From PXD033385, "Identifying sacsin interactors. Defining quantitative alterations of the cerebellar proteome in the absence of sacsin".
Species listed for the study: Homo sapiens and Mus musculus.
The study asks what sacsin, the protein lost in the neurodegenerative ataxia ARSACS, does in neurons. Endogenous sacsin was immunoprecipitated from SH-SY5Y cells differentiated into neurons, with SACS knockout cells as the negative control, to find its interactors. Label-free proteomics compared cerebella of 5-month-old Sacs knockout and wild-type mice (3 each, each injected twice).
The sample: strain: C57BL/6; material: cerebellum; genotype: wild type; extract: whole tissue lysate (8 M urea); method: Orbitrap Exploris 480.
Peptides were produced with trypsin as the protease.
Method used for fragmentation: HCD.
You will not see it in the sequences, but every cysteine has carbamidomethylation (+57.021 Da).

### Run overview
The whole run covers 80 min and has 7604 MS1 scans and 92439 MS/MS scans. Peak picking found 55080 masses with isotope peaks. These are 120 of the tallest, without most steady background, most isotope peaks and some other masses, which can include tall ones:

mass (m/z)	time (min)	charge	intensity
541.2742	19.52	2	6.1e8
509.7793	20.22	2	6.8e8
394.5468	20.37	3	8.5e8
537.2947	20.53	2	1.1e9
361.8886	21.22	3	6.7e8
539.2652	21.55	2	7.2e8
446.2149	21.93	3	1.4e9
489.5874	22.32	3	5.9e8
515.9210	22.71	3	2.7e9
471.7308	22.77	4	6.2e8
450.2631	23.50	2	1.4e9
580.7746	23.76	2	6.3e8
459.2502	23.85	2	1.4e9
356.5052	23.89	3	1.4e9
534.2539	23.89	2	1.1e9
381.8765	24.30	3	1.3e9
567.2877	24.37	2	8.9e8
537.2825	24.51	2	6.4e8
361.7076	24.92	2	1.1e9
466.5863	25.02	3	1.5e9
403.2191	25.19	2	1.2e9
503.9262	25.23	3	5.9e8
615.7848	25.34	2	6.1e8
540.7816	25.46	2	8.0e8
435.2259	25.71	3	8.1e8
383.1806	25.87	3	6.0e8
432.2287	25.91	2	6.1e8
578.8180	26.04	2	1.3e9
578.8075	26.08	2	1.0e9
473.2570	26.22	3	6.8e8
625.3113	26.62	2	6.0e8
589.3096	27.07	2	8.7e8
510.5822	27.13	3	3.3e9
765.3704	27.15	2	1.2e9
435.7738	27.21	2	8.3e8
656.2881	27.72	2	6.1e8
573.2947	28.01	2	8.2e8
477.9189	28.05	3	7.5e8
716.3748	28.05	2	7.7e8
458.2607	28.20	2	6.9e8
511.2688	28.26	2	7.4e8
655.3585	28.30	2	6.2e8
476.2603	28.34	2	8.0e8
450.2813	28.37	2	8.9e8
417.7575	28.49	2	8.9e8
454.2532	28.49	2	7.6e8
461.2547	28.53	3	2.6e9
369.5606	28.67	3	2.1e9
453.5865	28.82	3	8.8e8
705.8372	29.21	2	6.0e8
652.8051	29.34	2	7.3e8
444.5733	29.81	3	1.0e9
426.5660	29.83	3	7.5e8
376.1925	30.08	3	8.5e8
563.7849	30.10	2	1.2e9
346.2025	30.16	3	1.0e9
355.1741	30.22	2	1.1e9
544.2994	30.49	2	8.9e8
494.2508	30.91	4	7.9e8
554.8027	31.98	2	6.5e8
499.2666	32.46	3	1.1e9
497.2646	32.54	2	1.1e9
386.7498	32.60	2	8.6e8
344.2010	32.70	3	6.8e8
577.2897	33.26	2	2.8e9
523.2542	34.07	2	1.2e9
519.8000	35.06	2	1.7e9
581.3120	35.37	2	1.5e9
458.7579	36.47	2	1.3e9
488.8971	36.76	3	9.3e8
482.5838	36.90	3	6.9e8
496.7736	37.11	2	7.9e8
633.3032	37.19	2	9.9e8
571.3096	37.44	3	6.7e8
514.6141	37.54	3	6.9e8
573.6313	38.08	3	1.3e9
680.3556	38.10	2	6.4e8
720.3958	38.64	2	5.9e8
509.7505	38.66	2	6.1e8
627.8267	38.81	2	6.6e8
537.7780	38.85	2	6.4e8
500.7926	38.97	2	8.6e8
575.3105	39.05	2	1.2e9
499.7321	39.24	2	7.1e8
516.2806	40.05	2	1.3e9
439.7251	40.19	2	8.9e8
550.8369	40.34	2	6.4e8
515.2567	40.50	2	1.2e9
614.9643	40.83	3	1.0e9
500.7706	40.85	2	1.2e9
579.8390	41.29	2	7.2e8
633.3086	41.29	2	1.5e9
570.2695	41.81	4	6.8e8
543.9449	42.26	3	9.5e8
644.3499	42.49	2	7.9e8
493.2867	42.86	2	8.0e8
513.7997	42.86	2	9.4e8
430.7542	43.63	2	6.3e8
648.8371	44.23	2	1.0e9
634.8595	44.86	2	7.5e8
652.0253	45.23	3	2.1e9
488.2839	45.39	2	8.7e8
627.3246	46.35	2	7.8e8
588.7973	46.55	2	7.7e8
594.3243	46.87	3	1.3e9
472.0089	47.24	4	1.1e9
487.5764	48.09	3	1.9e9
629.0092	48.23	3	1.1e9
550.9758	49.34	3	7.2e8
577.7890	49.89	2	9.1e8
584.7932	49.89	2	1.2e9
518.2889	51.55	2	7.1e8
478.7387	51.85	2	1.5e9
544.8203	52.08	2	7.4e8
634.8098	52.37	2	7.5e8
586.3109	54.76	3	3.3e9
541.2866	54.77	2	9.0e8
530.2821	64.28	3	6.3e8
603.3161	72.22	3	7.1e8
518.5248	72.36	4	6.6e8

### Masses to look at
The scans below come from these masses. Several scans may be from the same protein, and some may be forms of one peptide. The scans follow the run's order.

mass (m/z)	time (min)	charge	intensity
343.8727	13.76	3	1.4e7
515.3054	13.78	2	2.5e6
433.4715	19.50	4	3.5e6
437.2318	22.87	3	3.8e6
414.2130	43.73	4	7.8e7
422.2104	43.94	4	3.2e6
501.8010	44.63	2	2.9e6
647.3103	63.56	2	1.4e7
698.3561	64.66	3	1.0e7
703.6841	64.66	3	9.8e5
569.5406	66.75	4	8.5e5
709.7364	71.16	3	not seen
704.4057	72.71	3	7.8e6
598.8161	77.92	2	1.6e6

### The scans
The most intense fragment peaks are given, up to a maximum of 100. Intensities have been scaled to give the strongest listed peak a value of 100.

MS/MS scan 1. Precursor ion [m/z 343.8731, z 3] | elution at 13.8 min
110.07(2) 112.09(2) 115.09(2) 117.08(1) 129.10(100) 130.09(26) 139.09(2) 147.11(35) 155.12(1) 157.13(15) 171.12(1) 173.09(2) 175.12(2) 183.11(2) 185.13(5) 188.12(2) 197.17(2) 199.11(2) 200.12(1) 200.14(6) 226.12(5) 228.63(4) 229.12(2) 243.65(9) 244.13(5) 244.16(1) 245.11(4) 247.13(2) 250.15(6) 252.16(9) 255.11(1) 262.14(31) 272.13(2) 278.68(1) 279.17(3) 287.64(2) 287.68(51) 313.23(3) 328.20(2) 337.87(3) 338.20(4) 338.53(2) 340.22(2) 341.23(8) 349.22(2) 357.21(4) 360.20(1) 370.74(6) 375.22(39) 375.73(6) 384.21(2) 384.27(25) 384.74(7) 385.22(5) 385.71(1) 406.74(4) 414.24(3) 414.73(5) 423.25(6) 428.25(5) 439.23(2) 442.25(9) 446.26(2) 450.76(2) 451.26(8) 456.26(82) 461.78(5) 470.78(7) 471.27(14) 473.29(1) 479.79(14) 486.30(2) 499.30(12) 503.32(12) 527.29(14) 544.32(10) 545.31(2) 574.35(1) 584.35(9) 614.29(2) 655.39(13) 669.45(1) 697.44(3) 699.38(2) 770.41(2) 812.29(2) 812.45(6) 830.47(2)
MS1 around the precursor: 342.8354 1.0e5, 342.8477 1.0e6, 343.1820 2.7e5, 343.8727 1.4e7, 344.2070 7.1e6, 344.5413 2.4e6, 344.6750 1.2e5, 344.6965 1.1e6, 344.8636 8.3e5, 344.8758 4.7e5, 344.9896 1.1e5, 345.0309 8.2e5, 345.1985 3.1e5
Best match: ALRDAKLDK (very strong, 99%)
Source protein: Heat shock cognate 71 kDa protein (Hspa8, P63017) (or a close relative)
Peak assignments:
112.09 immonium R-NH3
129.10 y1-H2O
130.09 y1-NH3
147.11 y1
157.13 a2
171.12 b3 2+
185.13 b2
188.12 y3 2+
200.14 internal AK
228.63 b4 2+
229.12 internal LD
243.65 y4-NH3 2+
244.13 y2-H2O
245.11 y2-NH3
252.16 y4 2+
262.14 y2
278.68 y5-H2O 2+
279.17 y5-NH3 2+
287.68 y5 2+
313.23 a3
328.20 b6 2+
337.87 parent-H2O 3+
341.23 b3
357.21 y3-H2O
375.22 y3
375.73 b7-H2O 2+
384.74 b7 2+
385.22 internal LRD
414.24 y7-H2O 2+
414.73 y7-NH3 2+
423.25 y7 2+
439.23 b4-NH3
442.25 b8 2+
456.26 b4
470.78 y8-H2O 2+
471.27 y8-NH3 2+
479.79 y8 2+
486.30 y4-NH3
499.30 a5
503.32 y4
527.29 b5
574.35 y5
655.39 b6

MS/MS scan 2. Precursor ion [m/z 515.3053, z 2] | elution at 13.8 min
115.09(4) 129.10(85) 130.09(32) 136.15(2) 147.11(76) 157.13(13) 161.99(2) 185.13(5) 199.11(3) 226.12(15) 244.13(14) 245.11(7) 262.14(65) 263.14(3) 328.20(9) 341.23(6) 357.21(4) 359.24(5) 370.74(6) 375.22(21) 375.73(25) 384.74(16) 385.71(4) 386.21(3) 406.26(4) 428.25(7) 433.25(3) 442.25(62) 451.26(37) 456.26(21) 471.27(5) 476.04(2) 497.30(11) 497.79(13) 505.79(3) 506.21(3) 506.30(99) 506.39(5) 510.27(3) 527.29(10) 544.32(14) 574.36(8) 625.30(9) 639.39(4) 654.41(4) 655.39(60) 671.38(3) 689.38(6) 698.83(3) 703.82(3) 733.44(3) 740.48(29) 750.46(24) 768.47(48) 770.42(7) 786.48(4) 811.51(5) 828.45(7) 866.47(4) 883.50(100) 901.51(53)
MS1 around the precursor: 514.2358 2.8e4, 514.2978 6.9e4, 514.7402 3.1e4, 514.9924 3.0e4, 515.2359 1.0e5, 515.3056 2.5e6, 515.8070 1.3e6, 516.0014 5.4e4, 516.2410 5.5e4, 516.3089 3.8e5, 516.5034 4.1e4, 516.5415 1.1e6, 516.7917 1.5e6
The same neutral mass as scan 1, at another charge and at about the same time. Shared peaks include scan 1's b6, b6 2+, b7 2+, b8 2+, y1, y2, y3 and y5.
Best match: ALRDAKLDK (very strong, 99%)
Source protein: Heat shock cognate 71 kDa protein (Hspa8, P63017) (or a close relative)
Peak assignments:
129.10 y1-H2O
130.09 y1-NH3
147.11 y1
157.13 a2
185.13 b2
244.13 y2-H2O
245.11 y2-NH3
262.14 y2
328.20 b6 2+
341.23 b3
357.21 y3-H2O
375.22 y3
375.73 b7-H2O 2+
384.74 b7 2+
428.25 internal DAKL
433.25 b8-H2O 2+
442.25 b8 2+
456.26 b4
471.27 y8-NH3 2+
506.30 parent-H2O 2+
510.27 b5-NH3
527.29 b5
574.36 y5
655.39 b6
671.38 y6-H2O
689.38 y6
740.48 a7
750.46 b7-H2O
768.47 b7
828.45 y7-NH3
866.47 b8-NH3
883.50 b8

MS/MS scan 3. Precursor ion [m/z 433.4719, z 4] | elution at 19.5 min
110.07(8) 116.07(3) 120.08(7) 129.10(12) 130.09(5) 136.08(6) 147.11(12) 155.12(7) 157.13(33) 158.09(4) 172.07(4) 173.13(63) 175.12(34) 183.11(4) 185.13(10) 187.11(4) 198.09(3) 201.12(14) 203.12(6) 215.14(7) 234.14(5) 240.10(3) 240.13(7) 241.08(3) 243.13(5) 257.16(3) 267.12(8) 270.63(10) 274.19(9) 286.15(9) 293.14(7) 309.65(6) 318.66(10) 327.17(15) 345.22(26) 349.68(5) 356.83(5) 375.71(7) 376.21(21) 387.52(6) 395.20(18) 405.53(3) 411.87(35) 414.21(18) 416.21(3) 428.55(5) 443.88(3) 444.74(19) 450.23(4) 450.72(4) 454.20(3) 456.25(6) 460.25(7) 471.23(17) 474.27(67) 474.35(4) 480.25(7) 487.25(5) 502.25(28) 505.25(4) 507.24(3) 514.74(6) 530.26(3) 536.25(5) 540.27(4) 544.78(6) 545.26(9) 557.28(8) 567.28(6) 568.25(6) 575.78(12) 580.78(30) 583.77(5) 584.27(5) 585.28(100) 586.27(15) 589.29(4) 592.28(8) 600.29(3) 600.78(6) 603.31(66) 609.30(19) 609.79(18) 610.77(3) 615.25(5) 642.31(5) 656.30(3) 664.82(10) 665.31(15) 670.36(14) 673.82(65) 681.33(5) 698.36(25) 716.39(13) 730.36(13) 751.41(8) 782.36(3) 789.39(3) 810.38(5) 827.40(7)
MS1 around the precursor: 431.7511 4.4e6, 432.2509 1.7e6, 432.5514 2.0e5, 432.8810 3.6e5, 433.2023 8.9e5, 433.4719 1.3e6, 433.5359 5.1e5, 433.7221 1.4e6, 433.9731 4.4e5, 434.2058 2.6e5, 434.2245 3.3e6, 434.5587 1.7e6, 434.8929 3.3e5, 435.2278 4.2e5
Best match: SLALEEEQRQDREK (very strong, 99%)
Source protein: Protein-cysteine N-palmitoyltransferase HHAT-like protein (Hhatl, Q9D1G3)
Peak assignments:
129.10 y1-H2O
130.09 y1-NH3
147.11 y1
173.13 a2
183.11 b2-H2O
201.12 b2
414.21 internal EQR
480.25 y7 2+
487.25 y11 3+
530.26 y4-NH3
544.78 y8 2+
600.78 y9-NH3 2+
609.30 y9 2+
664.82 y10-H2O 2+
665.31 y10-NH3 2+
673.82 y10 2+
730.36 y11 2+

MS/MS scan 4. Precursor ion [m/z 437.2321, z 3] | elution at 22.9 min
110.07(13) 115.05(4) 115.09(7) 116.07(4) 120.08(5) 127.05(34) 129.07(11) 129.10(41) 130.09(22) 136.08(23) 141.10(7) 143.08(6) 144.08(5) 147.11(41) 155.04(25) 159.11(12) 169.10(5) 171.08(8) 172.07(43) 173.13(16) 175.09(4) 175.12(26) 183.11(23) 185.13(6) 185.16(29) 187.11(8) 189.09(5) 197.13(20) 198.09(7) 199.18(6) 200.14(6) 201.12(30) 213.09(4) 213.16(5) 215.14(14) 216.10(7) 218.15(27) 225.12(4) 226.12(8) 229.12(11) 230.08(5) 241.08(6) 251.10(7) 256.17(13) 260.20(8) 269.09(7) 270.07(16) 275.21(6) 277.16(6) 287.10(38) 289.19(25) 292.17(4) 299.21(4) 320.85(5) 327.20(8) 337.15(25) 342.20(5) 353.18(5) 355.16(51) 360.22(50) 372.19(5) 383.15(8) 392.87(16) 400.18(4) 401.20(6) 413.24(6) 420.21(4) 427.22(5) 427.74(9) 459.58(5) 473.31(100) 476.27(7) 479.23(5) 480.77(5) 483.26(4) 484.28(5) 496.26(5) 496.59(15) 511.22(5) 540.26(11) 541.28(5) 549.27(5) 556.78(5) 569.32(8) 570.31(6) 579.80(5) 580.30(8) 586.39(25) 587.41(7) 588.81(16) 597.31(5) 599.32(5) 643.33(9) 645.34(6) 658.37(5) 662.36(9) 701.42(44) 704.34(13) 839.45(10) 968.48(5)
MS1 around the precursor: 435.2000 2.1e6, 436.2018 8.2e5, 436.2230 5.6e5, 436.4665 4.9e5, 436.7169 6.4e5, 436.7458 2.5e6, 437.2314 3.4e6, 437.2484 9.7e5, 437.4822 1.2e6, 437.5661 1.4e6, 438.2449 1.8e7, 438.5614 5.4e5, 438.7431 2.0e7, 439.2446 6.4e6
Best match: LVEEGNVMYKK (strong, 90%)
Source protein: Protein TANC1 (Tanc1, Q0VGY8)
Peak assignments:
129.10 y1-H2O
130.09 y1-NH3
136.08 immonium Y
147.11 y1
185.16 a2
213.16 b2
275.21 y2
342.20 b3
540.26 y9-H2O 2+
549.27 y9 2+
569.32 y4
839.45 y7
968.48 y8

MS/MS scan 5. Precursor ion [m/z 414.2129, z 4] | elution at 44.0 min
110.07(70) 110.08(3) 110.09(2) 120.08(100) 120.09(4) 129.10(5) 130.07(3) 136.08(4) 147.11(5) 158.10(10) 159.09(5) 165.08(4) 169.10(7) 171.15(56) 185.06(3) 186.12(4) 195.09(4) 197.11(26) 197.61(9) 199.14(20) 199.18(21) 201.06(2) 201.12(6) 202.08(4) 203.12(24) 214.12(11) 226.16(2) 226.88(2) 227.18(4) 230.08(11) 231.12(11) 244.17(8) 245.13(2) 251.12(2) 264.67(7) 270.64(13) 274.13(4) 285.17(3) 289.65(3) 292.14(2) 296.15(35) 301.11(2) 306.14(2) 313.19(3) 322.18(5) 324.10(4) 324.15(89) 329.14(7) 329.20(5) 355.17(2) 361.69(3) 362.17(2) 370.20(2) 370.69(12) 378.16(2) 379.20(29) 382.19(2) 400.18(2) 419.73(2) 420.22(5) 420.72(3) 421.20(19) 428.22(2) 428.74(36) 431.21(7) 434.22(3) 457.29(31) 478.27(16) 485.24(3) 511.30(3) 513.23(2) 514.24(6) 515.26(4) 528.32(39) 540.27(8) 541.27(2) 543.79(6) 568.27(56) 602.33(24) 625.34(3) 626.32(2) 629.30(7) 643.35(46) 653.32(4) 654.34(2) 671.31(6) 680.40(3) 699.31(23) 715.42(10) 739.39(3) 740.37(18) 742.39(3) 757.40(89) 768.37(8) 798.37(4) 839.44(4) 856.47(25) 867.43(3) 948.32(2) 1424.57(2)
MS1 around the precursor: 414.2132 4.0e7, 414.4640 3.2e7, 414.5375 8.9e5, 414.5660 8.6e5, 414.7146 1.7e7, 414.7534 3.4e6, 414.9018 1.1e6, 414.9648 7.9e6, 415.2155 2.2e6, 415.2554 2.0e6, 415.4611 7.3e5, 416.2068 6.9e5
Best match: HWPFMVVNDAGRPK (very strong, 99%)
Source protein: Heat shock cognate 71 kDa protein (Hspa8, P63017)
Peak assignments:
110.07 immonium H
120.08 immonium F
129.10 y1-H2O
147.11 y1
159.09 immonium W
171.15 internal VV-CO
186.12 internal VN-CO
199.14 internal VV
202.08 internal ND-CO
203.12 internal MV-CO
214.12 internal VN
226.16 y2-H2O
230.08 internal ND
231.12 internal MV
244.17 y2
245.13 internal PF
264.67 y5 2+
296.15 a2
301.11 internal NDA
306.14 b2-H2O
313.19 internal VVN
322.18 y6 2+
324.15 b2
329.14 internal VND
370.20 y7-H2O 2+
370.69 y7-NH3 2+
379.20 y7 2+
400.18 internal VNDA
419.73 y8-H2O 2+
420.22 y8-NH3 2+
421.20 b3
428.74 y8 2+
431.21 internal WPF
457.29 y4
478.27 y9 2+
511.30 y5-NH3
528.32 y5
540.27 a4
543.79 y10 2+
568.27 b4
625.34 y6-H2O
626.32 y6-NH3
643.35 y6
671.31 a5
699.31 b5
739.39 y7-H2O
740.37 y7-NH3
757.40 y7
798.37 b6
839.44 y8-NH3
856.47 y8

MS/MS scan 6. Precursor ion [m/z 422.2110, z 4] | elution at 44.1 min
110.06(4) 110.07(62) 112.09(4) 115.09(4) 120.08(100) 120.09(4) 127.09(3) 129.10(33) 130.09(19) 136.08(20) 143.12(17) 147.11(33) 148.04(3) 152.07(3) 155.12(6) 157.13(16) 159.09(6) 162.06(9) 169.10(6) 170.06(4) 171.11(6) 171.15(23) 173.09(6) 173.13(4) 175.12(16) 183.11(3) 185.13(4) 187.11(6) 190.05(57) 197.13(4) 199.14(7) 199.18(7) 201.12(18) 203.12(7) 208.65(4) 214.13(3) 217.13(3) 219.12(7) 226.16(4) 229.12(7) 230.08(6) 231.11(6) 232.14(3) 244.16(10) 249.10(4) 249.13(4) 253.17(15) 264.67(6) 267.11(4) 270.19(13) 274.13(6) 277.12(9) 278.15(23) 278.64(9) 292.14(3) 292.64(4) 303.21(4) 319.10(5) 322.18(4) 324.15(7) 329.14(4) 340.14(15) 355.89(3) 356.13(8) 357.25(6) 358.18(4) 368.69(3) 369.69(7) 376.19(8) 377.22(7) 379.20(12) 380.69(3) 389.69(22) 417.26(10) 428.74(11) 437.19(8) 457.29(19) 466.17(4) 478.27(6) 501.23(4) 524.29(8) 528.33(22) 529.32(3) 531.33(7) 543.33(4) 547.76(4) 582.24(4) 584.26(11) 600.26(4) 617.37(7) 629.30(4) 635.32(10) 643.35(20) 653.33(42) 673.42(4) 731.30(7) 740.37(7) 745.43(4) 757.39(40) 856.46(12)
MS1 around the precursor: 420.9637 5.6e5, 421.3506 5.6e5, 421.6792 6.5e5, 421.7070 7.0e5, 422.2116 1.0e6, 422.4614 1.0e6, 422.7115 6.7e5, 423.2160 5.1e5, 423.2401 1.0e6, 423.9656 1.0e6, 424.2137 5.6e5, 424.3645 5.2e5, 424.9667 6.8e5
Compared with scan 5, this peptide measures about 31.99 Da heavier. Recurring here: scan 5's y5 2+, y6, y6 2+, y7, y7 2+, y8, y8 2+ and y9 2+. Shifted by that mass: that scan's b5 to 731.30.
Best match: HW[Oxidation]PFM[Oxidation]VVNDAGRPK (weak, 50%) or H[Oxidation]WPFM[Oxidation]VVNDAGRPK (very weak, 15%) or HWP[Oxidation]FM[Oxidation]VVNDAGRPK (very weak, 5%)
Source protein: Heat shock cognate 71 kDa protein (Hspa8, P63017), if the peptide is right
Peak assignments, taking the likeliest candidate:
110.07 immonium H
112.09 immonium R-NH3
120.08 immonium F
129.10 y1-H2O
130.09 y1-NH3
147.11 y1
159.09 immonium W
226.16 y2-H2O
244.16 y2
264.67 y5 2+
292.64 b4 2+
322.18 y6 2+
340.14 b2
379.20 y7 2+
428.74 y8 2+
437.19 b3
457.29 y4
478.27 y9 2+
528.33 y5
584.26 b4
643.35 y6
731.30 b5
740.37 y7-NH3
757.39 y7
856.46 y8

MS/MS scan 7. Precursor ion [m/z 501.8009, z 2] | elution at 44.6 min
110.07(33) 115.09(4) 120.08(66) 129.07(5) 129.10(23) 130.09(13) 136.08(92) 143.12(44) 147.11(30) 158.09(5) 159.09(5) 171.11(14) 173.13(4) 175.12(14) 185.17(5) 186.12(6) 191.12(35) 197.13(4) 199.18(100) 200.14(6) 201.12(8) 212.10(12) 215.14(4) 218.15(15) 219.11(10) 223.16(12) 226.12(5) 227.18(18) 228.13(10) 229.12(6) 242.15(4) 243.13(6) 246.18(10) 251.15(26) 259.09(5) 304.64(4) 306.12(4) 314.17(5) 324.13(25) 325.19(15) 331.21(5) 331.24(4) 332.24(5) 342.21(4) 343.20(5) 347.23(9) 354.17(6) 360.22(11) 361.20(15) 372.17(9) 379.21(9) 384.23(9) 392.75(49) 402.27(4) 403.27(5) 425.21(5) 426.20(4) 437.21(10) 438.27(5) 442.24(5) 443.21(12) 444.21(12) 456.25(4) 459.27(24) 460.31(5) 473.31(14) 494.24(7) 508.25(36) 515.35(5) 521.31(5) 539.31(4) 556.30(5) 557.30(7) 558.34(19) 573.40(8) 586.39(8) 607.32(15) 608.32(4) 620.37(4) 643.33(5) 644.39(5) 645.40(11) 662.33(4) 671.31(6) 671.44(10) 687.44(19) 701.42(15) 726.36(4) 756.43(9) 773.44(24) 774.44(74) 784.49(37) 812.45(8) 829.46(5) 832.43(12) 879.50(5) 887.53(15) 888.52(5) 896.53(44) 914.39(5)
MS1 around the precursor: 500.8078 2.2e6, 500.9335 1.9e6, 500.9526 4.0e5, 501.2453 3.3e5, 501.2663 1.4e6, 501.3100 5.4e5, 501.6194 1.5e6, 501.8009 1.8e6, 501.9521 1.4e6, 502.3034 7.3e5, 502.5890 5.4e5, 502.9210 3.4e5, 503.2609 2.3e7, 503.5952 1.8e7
Best match: FAPNLITVK (very strong, 99%)
Source protein: RNA polymerase II subunit A C-terminal domain phosphatase (Ctdp1, Q7TSG2)
Peak assignments:
120.08 immonium F
129.10 y1-H2O
130.09 y1-NH3
147.11 y1
191.12 a2
219.11 b2
246.18 y2
325.19 internal PNL
347.23 y3
384.23 y7-NH3 2+
392.75 y7 2+
438.27 internal PNLI
460.31 y4
573.40 y5
687.44 y6
784.49 y7
Probable second peptide in the scan: AVADHIPQLVQGVR [z=3] - b2 171.11, y1 175.12, b3 242.15, y3 331.21, y4 459.27, b5 494.24, y5 558.34, b6 607.32, b8 832.43, y8 896.53

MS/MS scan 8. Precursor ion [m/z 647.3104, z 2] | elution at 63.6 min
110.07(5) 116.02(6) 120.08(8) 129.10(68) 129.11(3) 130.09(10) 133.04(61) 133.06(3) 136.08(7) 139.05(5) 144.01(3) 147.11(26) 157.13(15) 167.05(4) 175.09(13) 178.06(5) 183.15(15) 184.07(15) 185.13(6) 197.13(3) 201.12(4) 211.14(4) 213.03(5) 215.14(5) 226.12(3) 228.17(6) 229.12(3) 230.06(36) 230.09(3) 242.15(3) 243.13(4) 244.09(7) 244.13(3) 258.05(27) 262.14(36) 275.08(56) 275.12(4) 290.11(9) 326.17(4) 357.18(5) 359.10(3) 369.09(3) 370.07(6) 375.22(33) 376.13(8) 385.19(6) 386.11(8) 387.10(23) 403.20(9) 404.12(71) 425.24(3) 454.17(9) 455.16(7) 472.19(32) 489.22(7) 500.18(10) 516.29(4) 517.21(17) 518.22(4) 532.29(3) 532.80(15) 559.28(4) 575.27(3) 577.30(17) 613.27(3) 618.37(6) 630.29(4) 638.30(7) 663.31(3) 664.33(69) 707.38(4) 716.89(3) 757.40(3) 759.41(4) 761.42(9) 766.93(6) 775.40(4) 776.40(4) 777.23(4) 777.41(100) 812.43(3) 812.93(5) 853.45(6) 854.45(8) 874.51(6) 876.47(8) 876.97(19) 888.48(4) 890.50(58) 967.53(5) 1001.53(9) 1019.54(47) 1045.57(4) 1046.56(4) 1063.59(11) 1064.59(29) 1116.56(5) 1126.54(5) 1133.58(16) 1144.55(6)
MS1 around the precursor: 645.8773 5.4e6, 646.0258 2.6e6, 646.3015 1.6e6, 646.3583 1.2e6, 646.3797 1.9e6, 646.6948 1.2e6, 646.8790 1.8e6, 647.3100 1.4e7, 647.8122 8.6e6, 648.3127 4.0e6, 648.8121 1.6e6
Best match: CNEIISW[Oxidation]LDK (strong, 90%)
Source protein: Heat shock cognate 71 kDa protein (Hspa8, P63017)
Peak assignments:
129.10 y1-H2O
130.09 y1-NH3
133.04 a1
147.11 y1
201.12 internal IS
215.14 internal EI-CO
229.12 internal LD
243.13 internal EI
244.09 internal NE
244.13 y2-H2O
258.05 b2-NH3
262.14 y2
275.08 b2
290.11 internal SW[Oxidation]
357.18 internal NEI
375.22 y3
376.13 a3
385.19 internal ISW[Oxidation]-H2O
386.11 b3-H2O
387.10 b3-NH3
403.20 internal ISW[Oxidation]
404.12 b3
489.22 a4
500.18 b4-NH3
517.21 b4
559.28 y4-H2O
577.30 y4
613.27 b5-NH3
630.29 b5
638.30 parent-H2O 2+
664.33 y5
759.41 y6-H2O
777.41 y6
890.50 y7
1001.53 y8-H2O
1019.54 y8
1116.56 y9-NH3
1133.58 y9

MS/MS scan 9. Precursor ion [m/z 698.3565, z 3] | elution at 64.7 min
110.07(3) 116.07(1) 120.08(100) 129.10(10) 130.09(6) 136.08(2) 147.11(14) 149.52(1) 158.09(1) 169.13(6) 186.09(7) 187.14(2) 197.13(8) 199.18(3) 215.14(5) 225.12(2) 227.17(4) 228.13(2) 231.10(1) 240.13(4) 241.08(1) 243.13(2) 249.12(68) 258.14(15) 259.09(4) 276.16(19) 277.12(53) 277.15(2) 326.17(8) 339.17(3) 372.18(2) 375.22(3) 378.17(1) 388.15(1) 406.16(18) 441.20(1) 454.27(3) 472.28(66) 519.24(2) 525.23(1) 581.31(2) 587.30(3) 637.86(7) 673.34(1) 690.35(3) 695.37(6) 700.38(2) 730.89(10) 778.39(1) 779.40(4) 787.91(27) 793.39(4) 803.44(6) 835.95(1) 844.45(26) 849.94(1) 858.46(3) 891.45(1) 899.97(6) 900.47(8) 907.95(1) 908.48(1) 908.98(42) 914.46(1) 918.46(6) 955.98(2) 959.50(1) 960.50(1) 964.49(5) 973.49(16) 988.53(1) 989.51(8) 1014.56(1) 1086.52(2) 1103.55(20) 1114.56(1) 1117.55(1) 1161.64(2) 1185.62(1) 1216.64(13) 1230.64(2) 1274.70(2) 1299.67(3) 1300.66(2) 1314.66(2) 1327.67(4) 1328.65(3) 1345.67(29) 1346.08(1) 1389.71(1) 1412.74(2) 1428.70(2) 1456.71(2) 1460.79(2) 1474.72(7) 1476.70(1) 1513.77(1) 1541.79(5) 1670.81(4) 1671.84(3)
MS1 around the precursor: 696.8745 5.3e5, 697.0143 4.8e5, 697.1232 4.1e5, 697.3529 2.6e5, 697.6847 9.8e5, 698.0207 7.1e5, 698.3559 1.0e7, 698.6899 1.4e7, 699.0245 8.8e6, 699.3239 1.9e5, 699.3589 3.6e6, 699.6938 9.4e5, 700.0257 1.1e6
Best match: FEELNADLFRGTLDPVEK (very strong, 99%)
Source protein: Heat shock cognate 71 kDa protein (Hspa8, P63017)
Peak assignments:
120.08 immonium F
129.10 y1-H2O
130.09 y1-NH3
147.11 y1
169.13 internal PV-CO
187.14 internal TL-CO
197.13 internal PV
215.14 internal TL
225.12 internal EL-H2O
228.13 internal LN
231.10 internal EE-CO
241.08 internal EE-H2O
243.13 internal EL
249.12 a2
258.14 y2-H2O
259.09 internal EE
276.16 y2
277.12 b2
326.17 internal LDP
372.18 internal EEL
375.22 y3
378.17 a3
388.15 b3-H2O
406.16 b3
454.27 y4-H2O
472.28 y4
519.24 b4
581.31 y10 2+
587.30 y5
637.86 y11 2+
695.37 y12 2+
730.89 y13 2+
779.40 y14-NH3 2+
787.91 y14 2+
844.45 y15 2+
858.46 y8
899.97 y16-H2O 2+
900.47 y16-H2O 2+ 13C
908.98 y16 2+
964.49 y17-H2O 2+
973.49 y17 2+
1014.56 y9
1161.64 y10
1274.70 y11
1460.79 y13

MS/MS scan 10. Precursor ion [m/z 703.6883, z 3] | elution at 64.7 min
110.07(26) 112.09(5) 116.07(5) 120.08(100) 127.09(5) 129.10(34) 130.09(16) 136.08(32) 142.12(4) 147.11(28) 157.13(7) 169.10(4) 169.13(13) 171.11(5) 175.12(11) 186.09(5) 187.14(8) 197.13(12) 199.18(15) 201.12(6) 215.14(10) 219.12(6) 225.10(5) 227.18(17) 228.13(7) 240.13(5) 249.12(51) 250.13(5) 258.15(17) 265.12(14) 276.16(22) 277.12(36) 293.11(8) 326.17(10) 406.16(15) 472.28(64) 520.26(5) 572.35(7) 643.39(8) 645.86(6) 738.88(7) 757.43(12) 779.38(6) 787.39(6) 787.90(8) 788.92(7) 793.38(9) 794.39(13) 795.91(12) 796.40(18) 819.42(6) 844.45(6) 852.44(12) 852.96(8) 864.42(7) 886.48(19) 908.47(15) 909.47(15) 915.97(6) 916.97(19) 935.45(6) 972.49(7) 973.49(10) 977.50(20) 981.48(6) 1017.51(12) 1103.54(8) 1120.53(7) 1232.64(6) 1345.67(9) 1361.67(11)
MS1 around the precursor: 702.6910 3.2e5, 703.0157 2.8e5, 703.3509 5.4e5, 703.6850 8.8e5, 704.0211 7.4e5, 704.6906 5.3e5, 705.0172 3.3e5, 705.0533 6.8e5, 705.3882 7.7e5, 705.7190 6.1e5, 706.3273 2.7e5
Best match: no reliable match

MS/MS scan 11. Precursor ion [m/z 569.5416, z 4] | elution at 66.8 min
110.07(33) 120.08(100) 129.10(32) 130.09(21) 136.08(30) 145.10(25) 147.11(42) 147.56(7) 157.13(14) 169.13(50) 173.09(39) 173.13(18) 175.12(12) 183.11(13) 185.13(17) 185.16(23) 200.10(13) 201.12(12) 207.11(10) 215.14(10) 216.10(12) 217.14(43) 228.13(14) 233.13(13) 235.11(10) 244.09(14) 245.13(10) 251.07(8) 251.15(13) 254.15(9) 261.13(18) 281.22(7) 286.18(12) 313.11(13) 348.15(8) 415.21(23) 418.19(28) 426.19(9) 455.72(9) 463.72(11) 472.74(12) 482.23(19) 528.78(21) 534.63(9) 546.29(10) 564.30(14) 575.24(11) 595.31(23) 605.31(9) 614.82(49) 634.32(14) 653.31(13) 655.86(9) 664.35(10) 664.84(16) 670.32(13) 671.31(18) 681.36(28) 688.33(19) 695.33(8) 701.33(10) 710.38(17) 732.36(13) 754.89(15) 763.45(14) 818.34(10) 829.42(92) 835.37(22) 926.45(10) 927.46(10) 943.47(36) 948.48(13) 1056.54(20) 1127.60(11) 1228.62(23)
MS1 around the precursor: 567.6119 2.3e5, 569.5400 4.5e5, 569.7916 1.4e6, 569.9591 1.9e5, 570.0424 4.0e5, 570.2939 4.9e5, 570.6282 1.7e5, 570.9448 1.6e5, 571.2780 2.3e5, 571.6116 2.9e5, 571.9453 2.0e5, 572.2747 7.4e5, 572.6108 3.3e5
Best match: LMNESLM[Oxidation]LVTALNPHIGYDK (strong, 95%)
Source protein: Fumarate hydratase, mitochondrial (Fh, P97807)
Peak assignments:
110.07 immonium H
129.10 y1-H2O
130.09 y1-NH3
136.08 immonium Y
145.10 internal TA-CO
147.11 y1
157.13 internal AL-CO
173.09 internal TA
173.13 internal SL-CO
183.11 internal SL-H2O
185.13 internal AL
201.12 internal SL
216.10 internal NE-CO
217.14 a2
228.13 internal LN
233.13 internal LM[Oxidation]-CO
244.09 internal NE
245.13 b2
251.15 internal HI
261.13 internal LM[Oxidation]
286.18 internal TAL
415.21 y7 2+
463.72 y8-NH3 2+
482.23 y4
528.78 y9 2+
564.30 y10 2+
575.24 b5
595.31 y5
614.82 y11 2+
664.35 y12 2+
670.32 b6-H2O
671.31 b6-NH3
688.33 b6
732.36 y6
818.34 b7-NH3
829.42 y7
835.37 b7
926.45 y8-NH3
943.47 y8
1056.54 y9
1127.60 y10
1228.62 y11

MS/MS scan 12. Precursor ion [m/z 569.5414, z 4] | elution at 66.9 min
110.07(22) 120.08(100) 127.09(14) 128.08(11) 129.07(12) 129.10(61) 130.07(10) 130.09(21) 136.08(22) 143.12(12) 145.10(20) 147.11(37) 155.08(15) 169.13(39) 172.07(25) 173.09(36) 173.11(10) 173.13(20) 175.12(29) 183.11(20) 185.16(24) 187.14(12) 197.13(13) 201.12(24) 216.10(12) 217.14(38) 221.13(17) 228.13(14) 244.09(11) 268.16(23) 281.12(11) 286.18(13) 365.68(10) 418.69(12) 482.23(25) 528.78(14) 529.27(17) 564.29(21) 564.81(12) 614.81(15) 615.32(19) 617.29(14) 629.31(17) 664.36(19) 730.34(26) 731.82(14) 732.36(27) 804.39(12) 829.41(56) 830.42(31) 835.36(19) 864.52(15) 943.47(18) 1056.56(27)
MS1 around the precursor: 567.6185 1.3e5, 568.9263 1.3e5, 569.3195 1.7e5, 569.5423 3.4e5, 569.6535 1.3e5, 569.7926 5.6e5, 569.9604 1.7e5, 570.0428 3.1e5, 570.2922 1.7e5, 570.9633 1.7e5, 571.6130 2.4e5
The same precursor as scan 11 and at about the same time. The peaks in common include scan 11's y6, y7, y8, y9, y9 2+, y10 2+, y11 2+ and y12 2+.
Best match: LMNESLM[Oxidation]LVTALNPHIGYDK (moderate, 65%) or LM[Oxidation]NESLMLVTALNPHIGYDK (very weak, 35%)
Source protein: Fumarate hydratase, mitochondrial (Fh, P97807)
Peak assignments, taking the likeliest candidate:
110.07 immonium H
129.10 y1-H2O
130.09 y1-NH3
136.08 immonium Y
147.11 y1
217.14 a2
268.16 internal TAL-H2O
286.18 internal TAL
482.23 y4
528.78 y9 2+
564.29 y10 2+
614.81 y11 2+
615.32 y11 2+ 13C
664.36 y12 2+
732.36 y6
829.41 y7
835.36 b7
943.47 y8
1056.56 y9

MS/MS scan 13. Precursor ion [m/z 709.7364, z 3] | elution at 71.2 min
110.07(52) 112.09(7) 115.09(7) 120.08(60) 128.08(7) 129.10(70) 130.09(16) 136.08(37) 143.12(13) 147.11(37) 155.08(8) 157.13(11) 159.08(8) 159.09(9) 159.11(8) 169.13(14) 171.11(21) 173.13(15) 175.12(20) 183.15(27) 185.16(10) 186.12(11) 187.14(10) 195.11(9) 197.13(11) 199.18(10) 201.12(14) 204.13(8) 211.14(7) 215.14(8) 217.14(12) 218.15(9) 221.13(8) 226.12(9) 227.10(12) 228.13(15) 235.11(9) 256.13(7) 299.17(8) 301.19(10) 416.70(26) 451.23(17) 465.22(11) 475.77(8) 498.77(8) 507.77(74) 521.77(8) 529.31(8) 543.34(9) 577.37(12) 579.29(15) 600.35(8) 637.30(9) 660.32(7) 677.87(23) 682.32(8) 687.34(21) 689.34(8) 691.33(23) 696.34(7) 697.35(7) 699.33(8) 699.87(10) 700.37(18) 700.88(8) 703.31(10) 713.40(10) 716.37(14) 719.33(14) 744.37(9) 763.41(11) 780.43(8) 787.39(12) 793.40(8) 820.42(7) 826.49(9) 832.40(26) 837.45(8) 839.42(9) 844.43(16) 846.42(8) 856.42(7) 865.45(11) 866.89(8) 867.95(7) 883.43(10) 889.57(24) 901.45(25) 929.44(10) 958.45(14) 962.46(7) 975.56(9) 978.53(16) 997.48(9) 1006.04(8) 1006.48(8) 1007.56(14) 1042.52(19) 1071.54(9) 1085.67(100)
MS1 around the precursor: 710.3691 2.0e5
Best match: IGGATERM[Oxidation]PIPVIQAFGILK (very strong, 99%)
Source protein: Fumarate hydratase, mitochondrial (Fh, P97807)
Peak assignments:
112.09 immonium R-NH3
120.08 immonium F
129.10 y1-H2O
130.09 y1-NH3
143.12 a2
147.11 y1
171.11 b2
187.14 y3 2+
228.13 b3
299.17 b4
416.70 b8 2+
465.22 b9 2+
521.77 b10 2+
543.34 y10 2+
577.37 y5
832.40 b8
865.45 b9-CH4SO
901.45 a9
929.44 b9
978.53 b10-CH4SO
1007.56 y19 2+
1042.52 b10
1085.67 y10

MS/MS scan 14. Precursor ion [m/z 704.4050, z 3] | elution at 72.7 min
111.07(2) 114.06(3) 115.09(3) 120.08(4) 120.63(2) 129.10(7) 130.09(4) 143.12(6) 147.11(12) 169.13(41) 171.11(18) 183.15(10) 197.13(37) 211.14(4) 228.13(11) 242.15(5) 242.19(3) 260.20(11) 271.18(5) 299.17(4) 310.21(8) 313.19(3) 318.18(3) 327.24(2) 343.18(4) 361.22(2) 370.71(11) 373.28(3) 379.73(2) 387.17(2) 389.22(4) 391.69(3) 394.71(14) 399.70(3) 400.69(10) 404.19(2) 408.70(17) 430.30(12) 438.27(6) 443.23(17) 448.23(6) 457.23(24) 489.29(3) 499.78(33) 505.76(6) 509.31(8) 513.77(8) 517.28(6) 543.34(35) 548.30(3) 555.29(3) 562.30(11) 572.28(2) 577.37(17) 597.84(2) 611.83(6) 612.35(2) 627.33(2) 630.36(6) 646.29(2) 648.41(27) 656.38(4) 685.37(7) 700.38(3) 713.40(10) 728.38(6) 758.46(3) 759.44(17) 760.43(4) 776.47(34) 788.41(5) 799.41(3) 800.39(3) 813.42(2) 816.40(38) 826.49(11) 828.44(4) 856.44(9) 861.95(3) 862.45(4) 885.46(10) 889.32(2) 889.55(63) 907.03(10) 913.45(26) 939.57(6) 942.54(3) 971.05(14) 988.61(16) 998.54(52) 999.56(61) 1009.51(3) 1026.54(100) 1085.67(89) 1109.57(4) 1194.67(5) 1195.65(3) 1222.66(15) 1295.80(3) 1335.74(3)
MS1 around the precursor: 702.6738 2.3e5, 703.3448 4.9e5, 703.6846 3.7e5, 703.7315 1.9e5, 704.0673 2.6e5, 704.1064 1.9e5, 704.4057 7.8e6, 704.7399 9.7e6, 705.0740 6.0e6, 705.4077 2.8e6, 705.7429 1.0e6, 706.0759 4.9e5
Compared with scan 13, this peptide measures about 15.99 Da lighter. The peaks in common include scan 13's b2, b3, b4, y1, y5, y10 and y10 2+. Moved by the same mass, divided by the ion's charge: that scan's b8 to 816.40, b8 2+ to 408.70, b9 to 913.45, b9 2+ to 457.23, b10 to 1026.54.
Best match: IGGATERMPIPVIQAFGILK (very strong, 99%)
Source protein: Fumarate hydratase, mitochondrial (Fh, P97807)
Peak assignments:
120.08 immonium F
129.10 y1-H2O
130.09 y1-NH3
143.12 a2
147.11 y1
169.13 internal PV-CO
171.11 b2
183.15 internal PI-CO
197.13 internal PV
211.14 internal PI
228.13 b3
242.15 internal IQ
242.19 y2-H2O
260.20 y2
271.18 a4
299.17 b4
310.21 internal IPV
313.19 internal IQA
318.18 internal FGI
343.18 b7 2+
373.28 y3
399.70 b8-H2O 2+
404.19 internal QAFG
408.70 b8 2+
430.30 y4
438.27 internal PVIQ
448.23 b9-H2O 2+
457.23 b9 2+
509.31 internal PVIQA
513.77 b10 2+
543.34 y10 2+
562.30 b11 2+
577.37 y5
611.83 b12 2+
648.41 y6
656.38 internal PVIQAF
685.37 b7
759.44 y7-NH3
776.47 y7
788.41 a8
816.40 b8
885.46 a9
889.55 y8
907.03 y16 2+
913.45 b9
942.54 y17 2+
971.05 y18 2+
988.61 y9
998.54 a10
999.56 y19 2+
1009.51 b10-NH3
1026.54 b10
1085.67 y10
1194.67 a12
1222.66 b12
1295.80 y12
1335.74 b13

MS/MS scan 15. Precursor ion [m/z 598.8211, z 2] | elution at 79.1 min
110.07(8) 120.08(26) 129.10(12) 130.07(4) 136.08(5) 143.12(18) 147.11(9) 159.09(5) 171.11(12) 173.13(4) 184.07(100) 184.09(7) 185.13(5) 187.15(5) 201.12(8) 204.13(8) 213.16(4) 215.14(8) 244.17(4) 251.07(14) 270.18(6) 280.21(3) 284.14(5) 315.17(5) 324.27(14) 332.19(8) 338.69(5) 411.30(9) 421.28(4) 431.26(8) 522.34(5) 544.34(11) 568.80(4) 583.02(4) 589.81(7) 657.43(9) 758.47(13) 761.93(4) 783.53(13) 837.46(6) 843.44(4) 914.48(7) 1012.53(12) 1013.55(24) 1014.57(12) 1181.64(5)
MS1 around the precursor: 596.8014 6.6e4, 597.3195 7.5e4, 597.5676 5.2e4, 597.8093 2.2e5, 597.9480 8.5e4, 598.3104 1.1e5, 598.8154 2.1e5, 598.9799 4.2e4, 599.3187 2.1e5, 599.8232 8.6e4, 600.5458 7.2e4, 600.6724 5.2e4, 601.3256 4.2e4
Best match: no confident match

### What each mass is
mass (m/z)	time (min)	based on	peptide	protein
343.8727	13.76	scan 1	ALRDAKLDK	Hspa8 (or a close relative)
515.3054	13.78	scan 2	ALRDAKLDK	Hspa8 (or a close relative)
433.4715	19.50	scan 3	SLALEEEQRQDREK	Hhatl
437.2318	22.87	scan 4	LVEEGNVMYKK	Tanc1
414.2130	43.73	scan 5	HWPFMVVNDAGRPK	Hspa8
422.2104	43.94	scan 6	HW[Oxidation]PFM[Oxidation]VVNDAGRPK (uncertain)	Hspa8, if the peptide is right
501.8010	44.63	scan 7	FAPNLITVK	Ctdp1
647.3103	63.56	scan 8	CNEIISW[Oxidation]LDK	Hspa8
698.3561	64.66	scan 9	FEELNADLFRGTLDPVEK	Hspa8
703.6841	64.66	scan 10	unassigned	-
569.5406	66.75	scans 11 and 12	LMNESLM[Oxidation]LVTALNPHIGYDK	Fh
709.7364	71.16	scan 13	IGGATERM[Oxidation]PIPVIQAFGILK	Fh
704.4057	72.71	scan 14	IGGATERMPIPVIQAFGILK	Fh
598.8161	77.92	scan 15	unassigned	-

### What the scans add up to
- Scans 1, 2, 5, 8 and 9: 4 peptides of Heat shock cognate 71 kDa protein (Hspa8, P63017). These scans cover residues 89-102, 302-328 and 574-583 of its 646 residues. 1 of the peptides could also come from a close relative. Scan 6 may belong here too.
- Scans 11, 12, 13 and 14: 2 peptides of Fumarate hydratase, mitochondrial (Fh, P97807). These scans cover residues 78-97 and 445-464 of its 507 residues.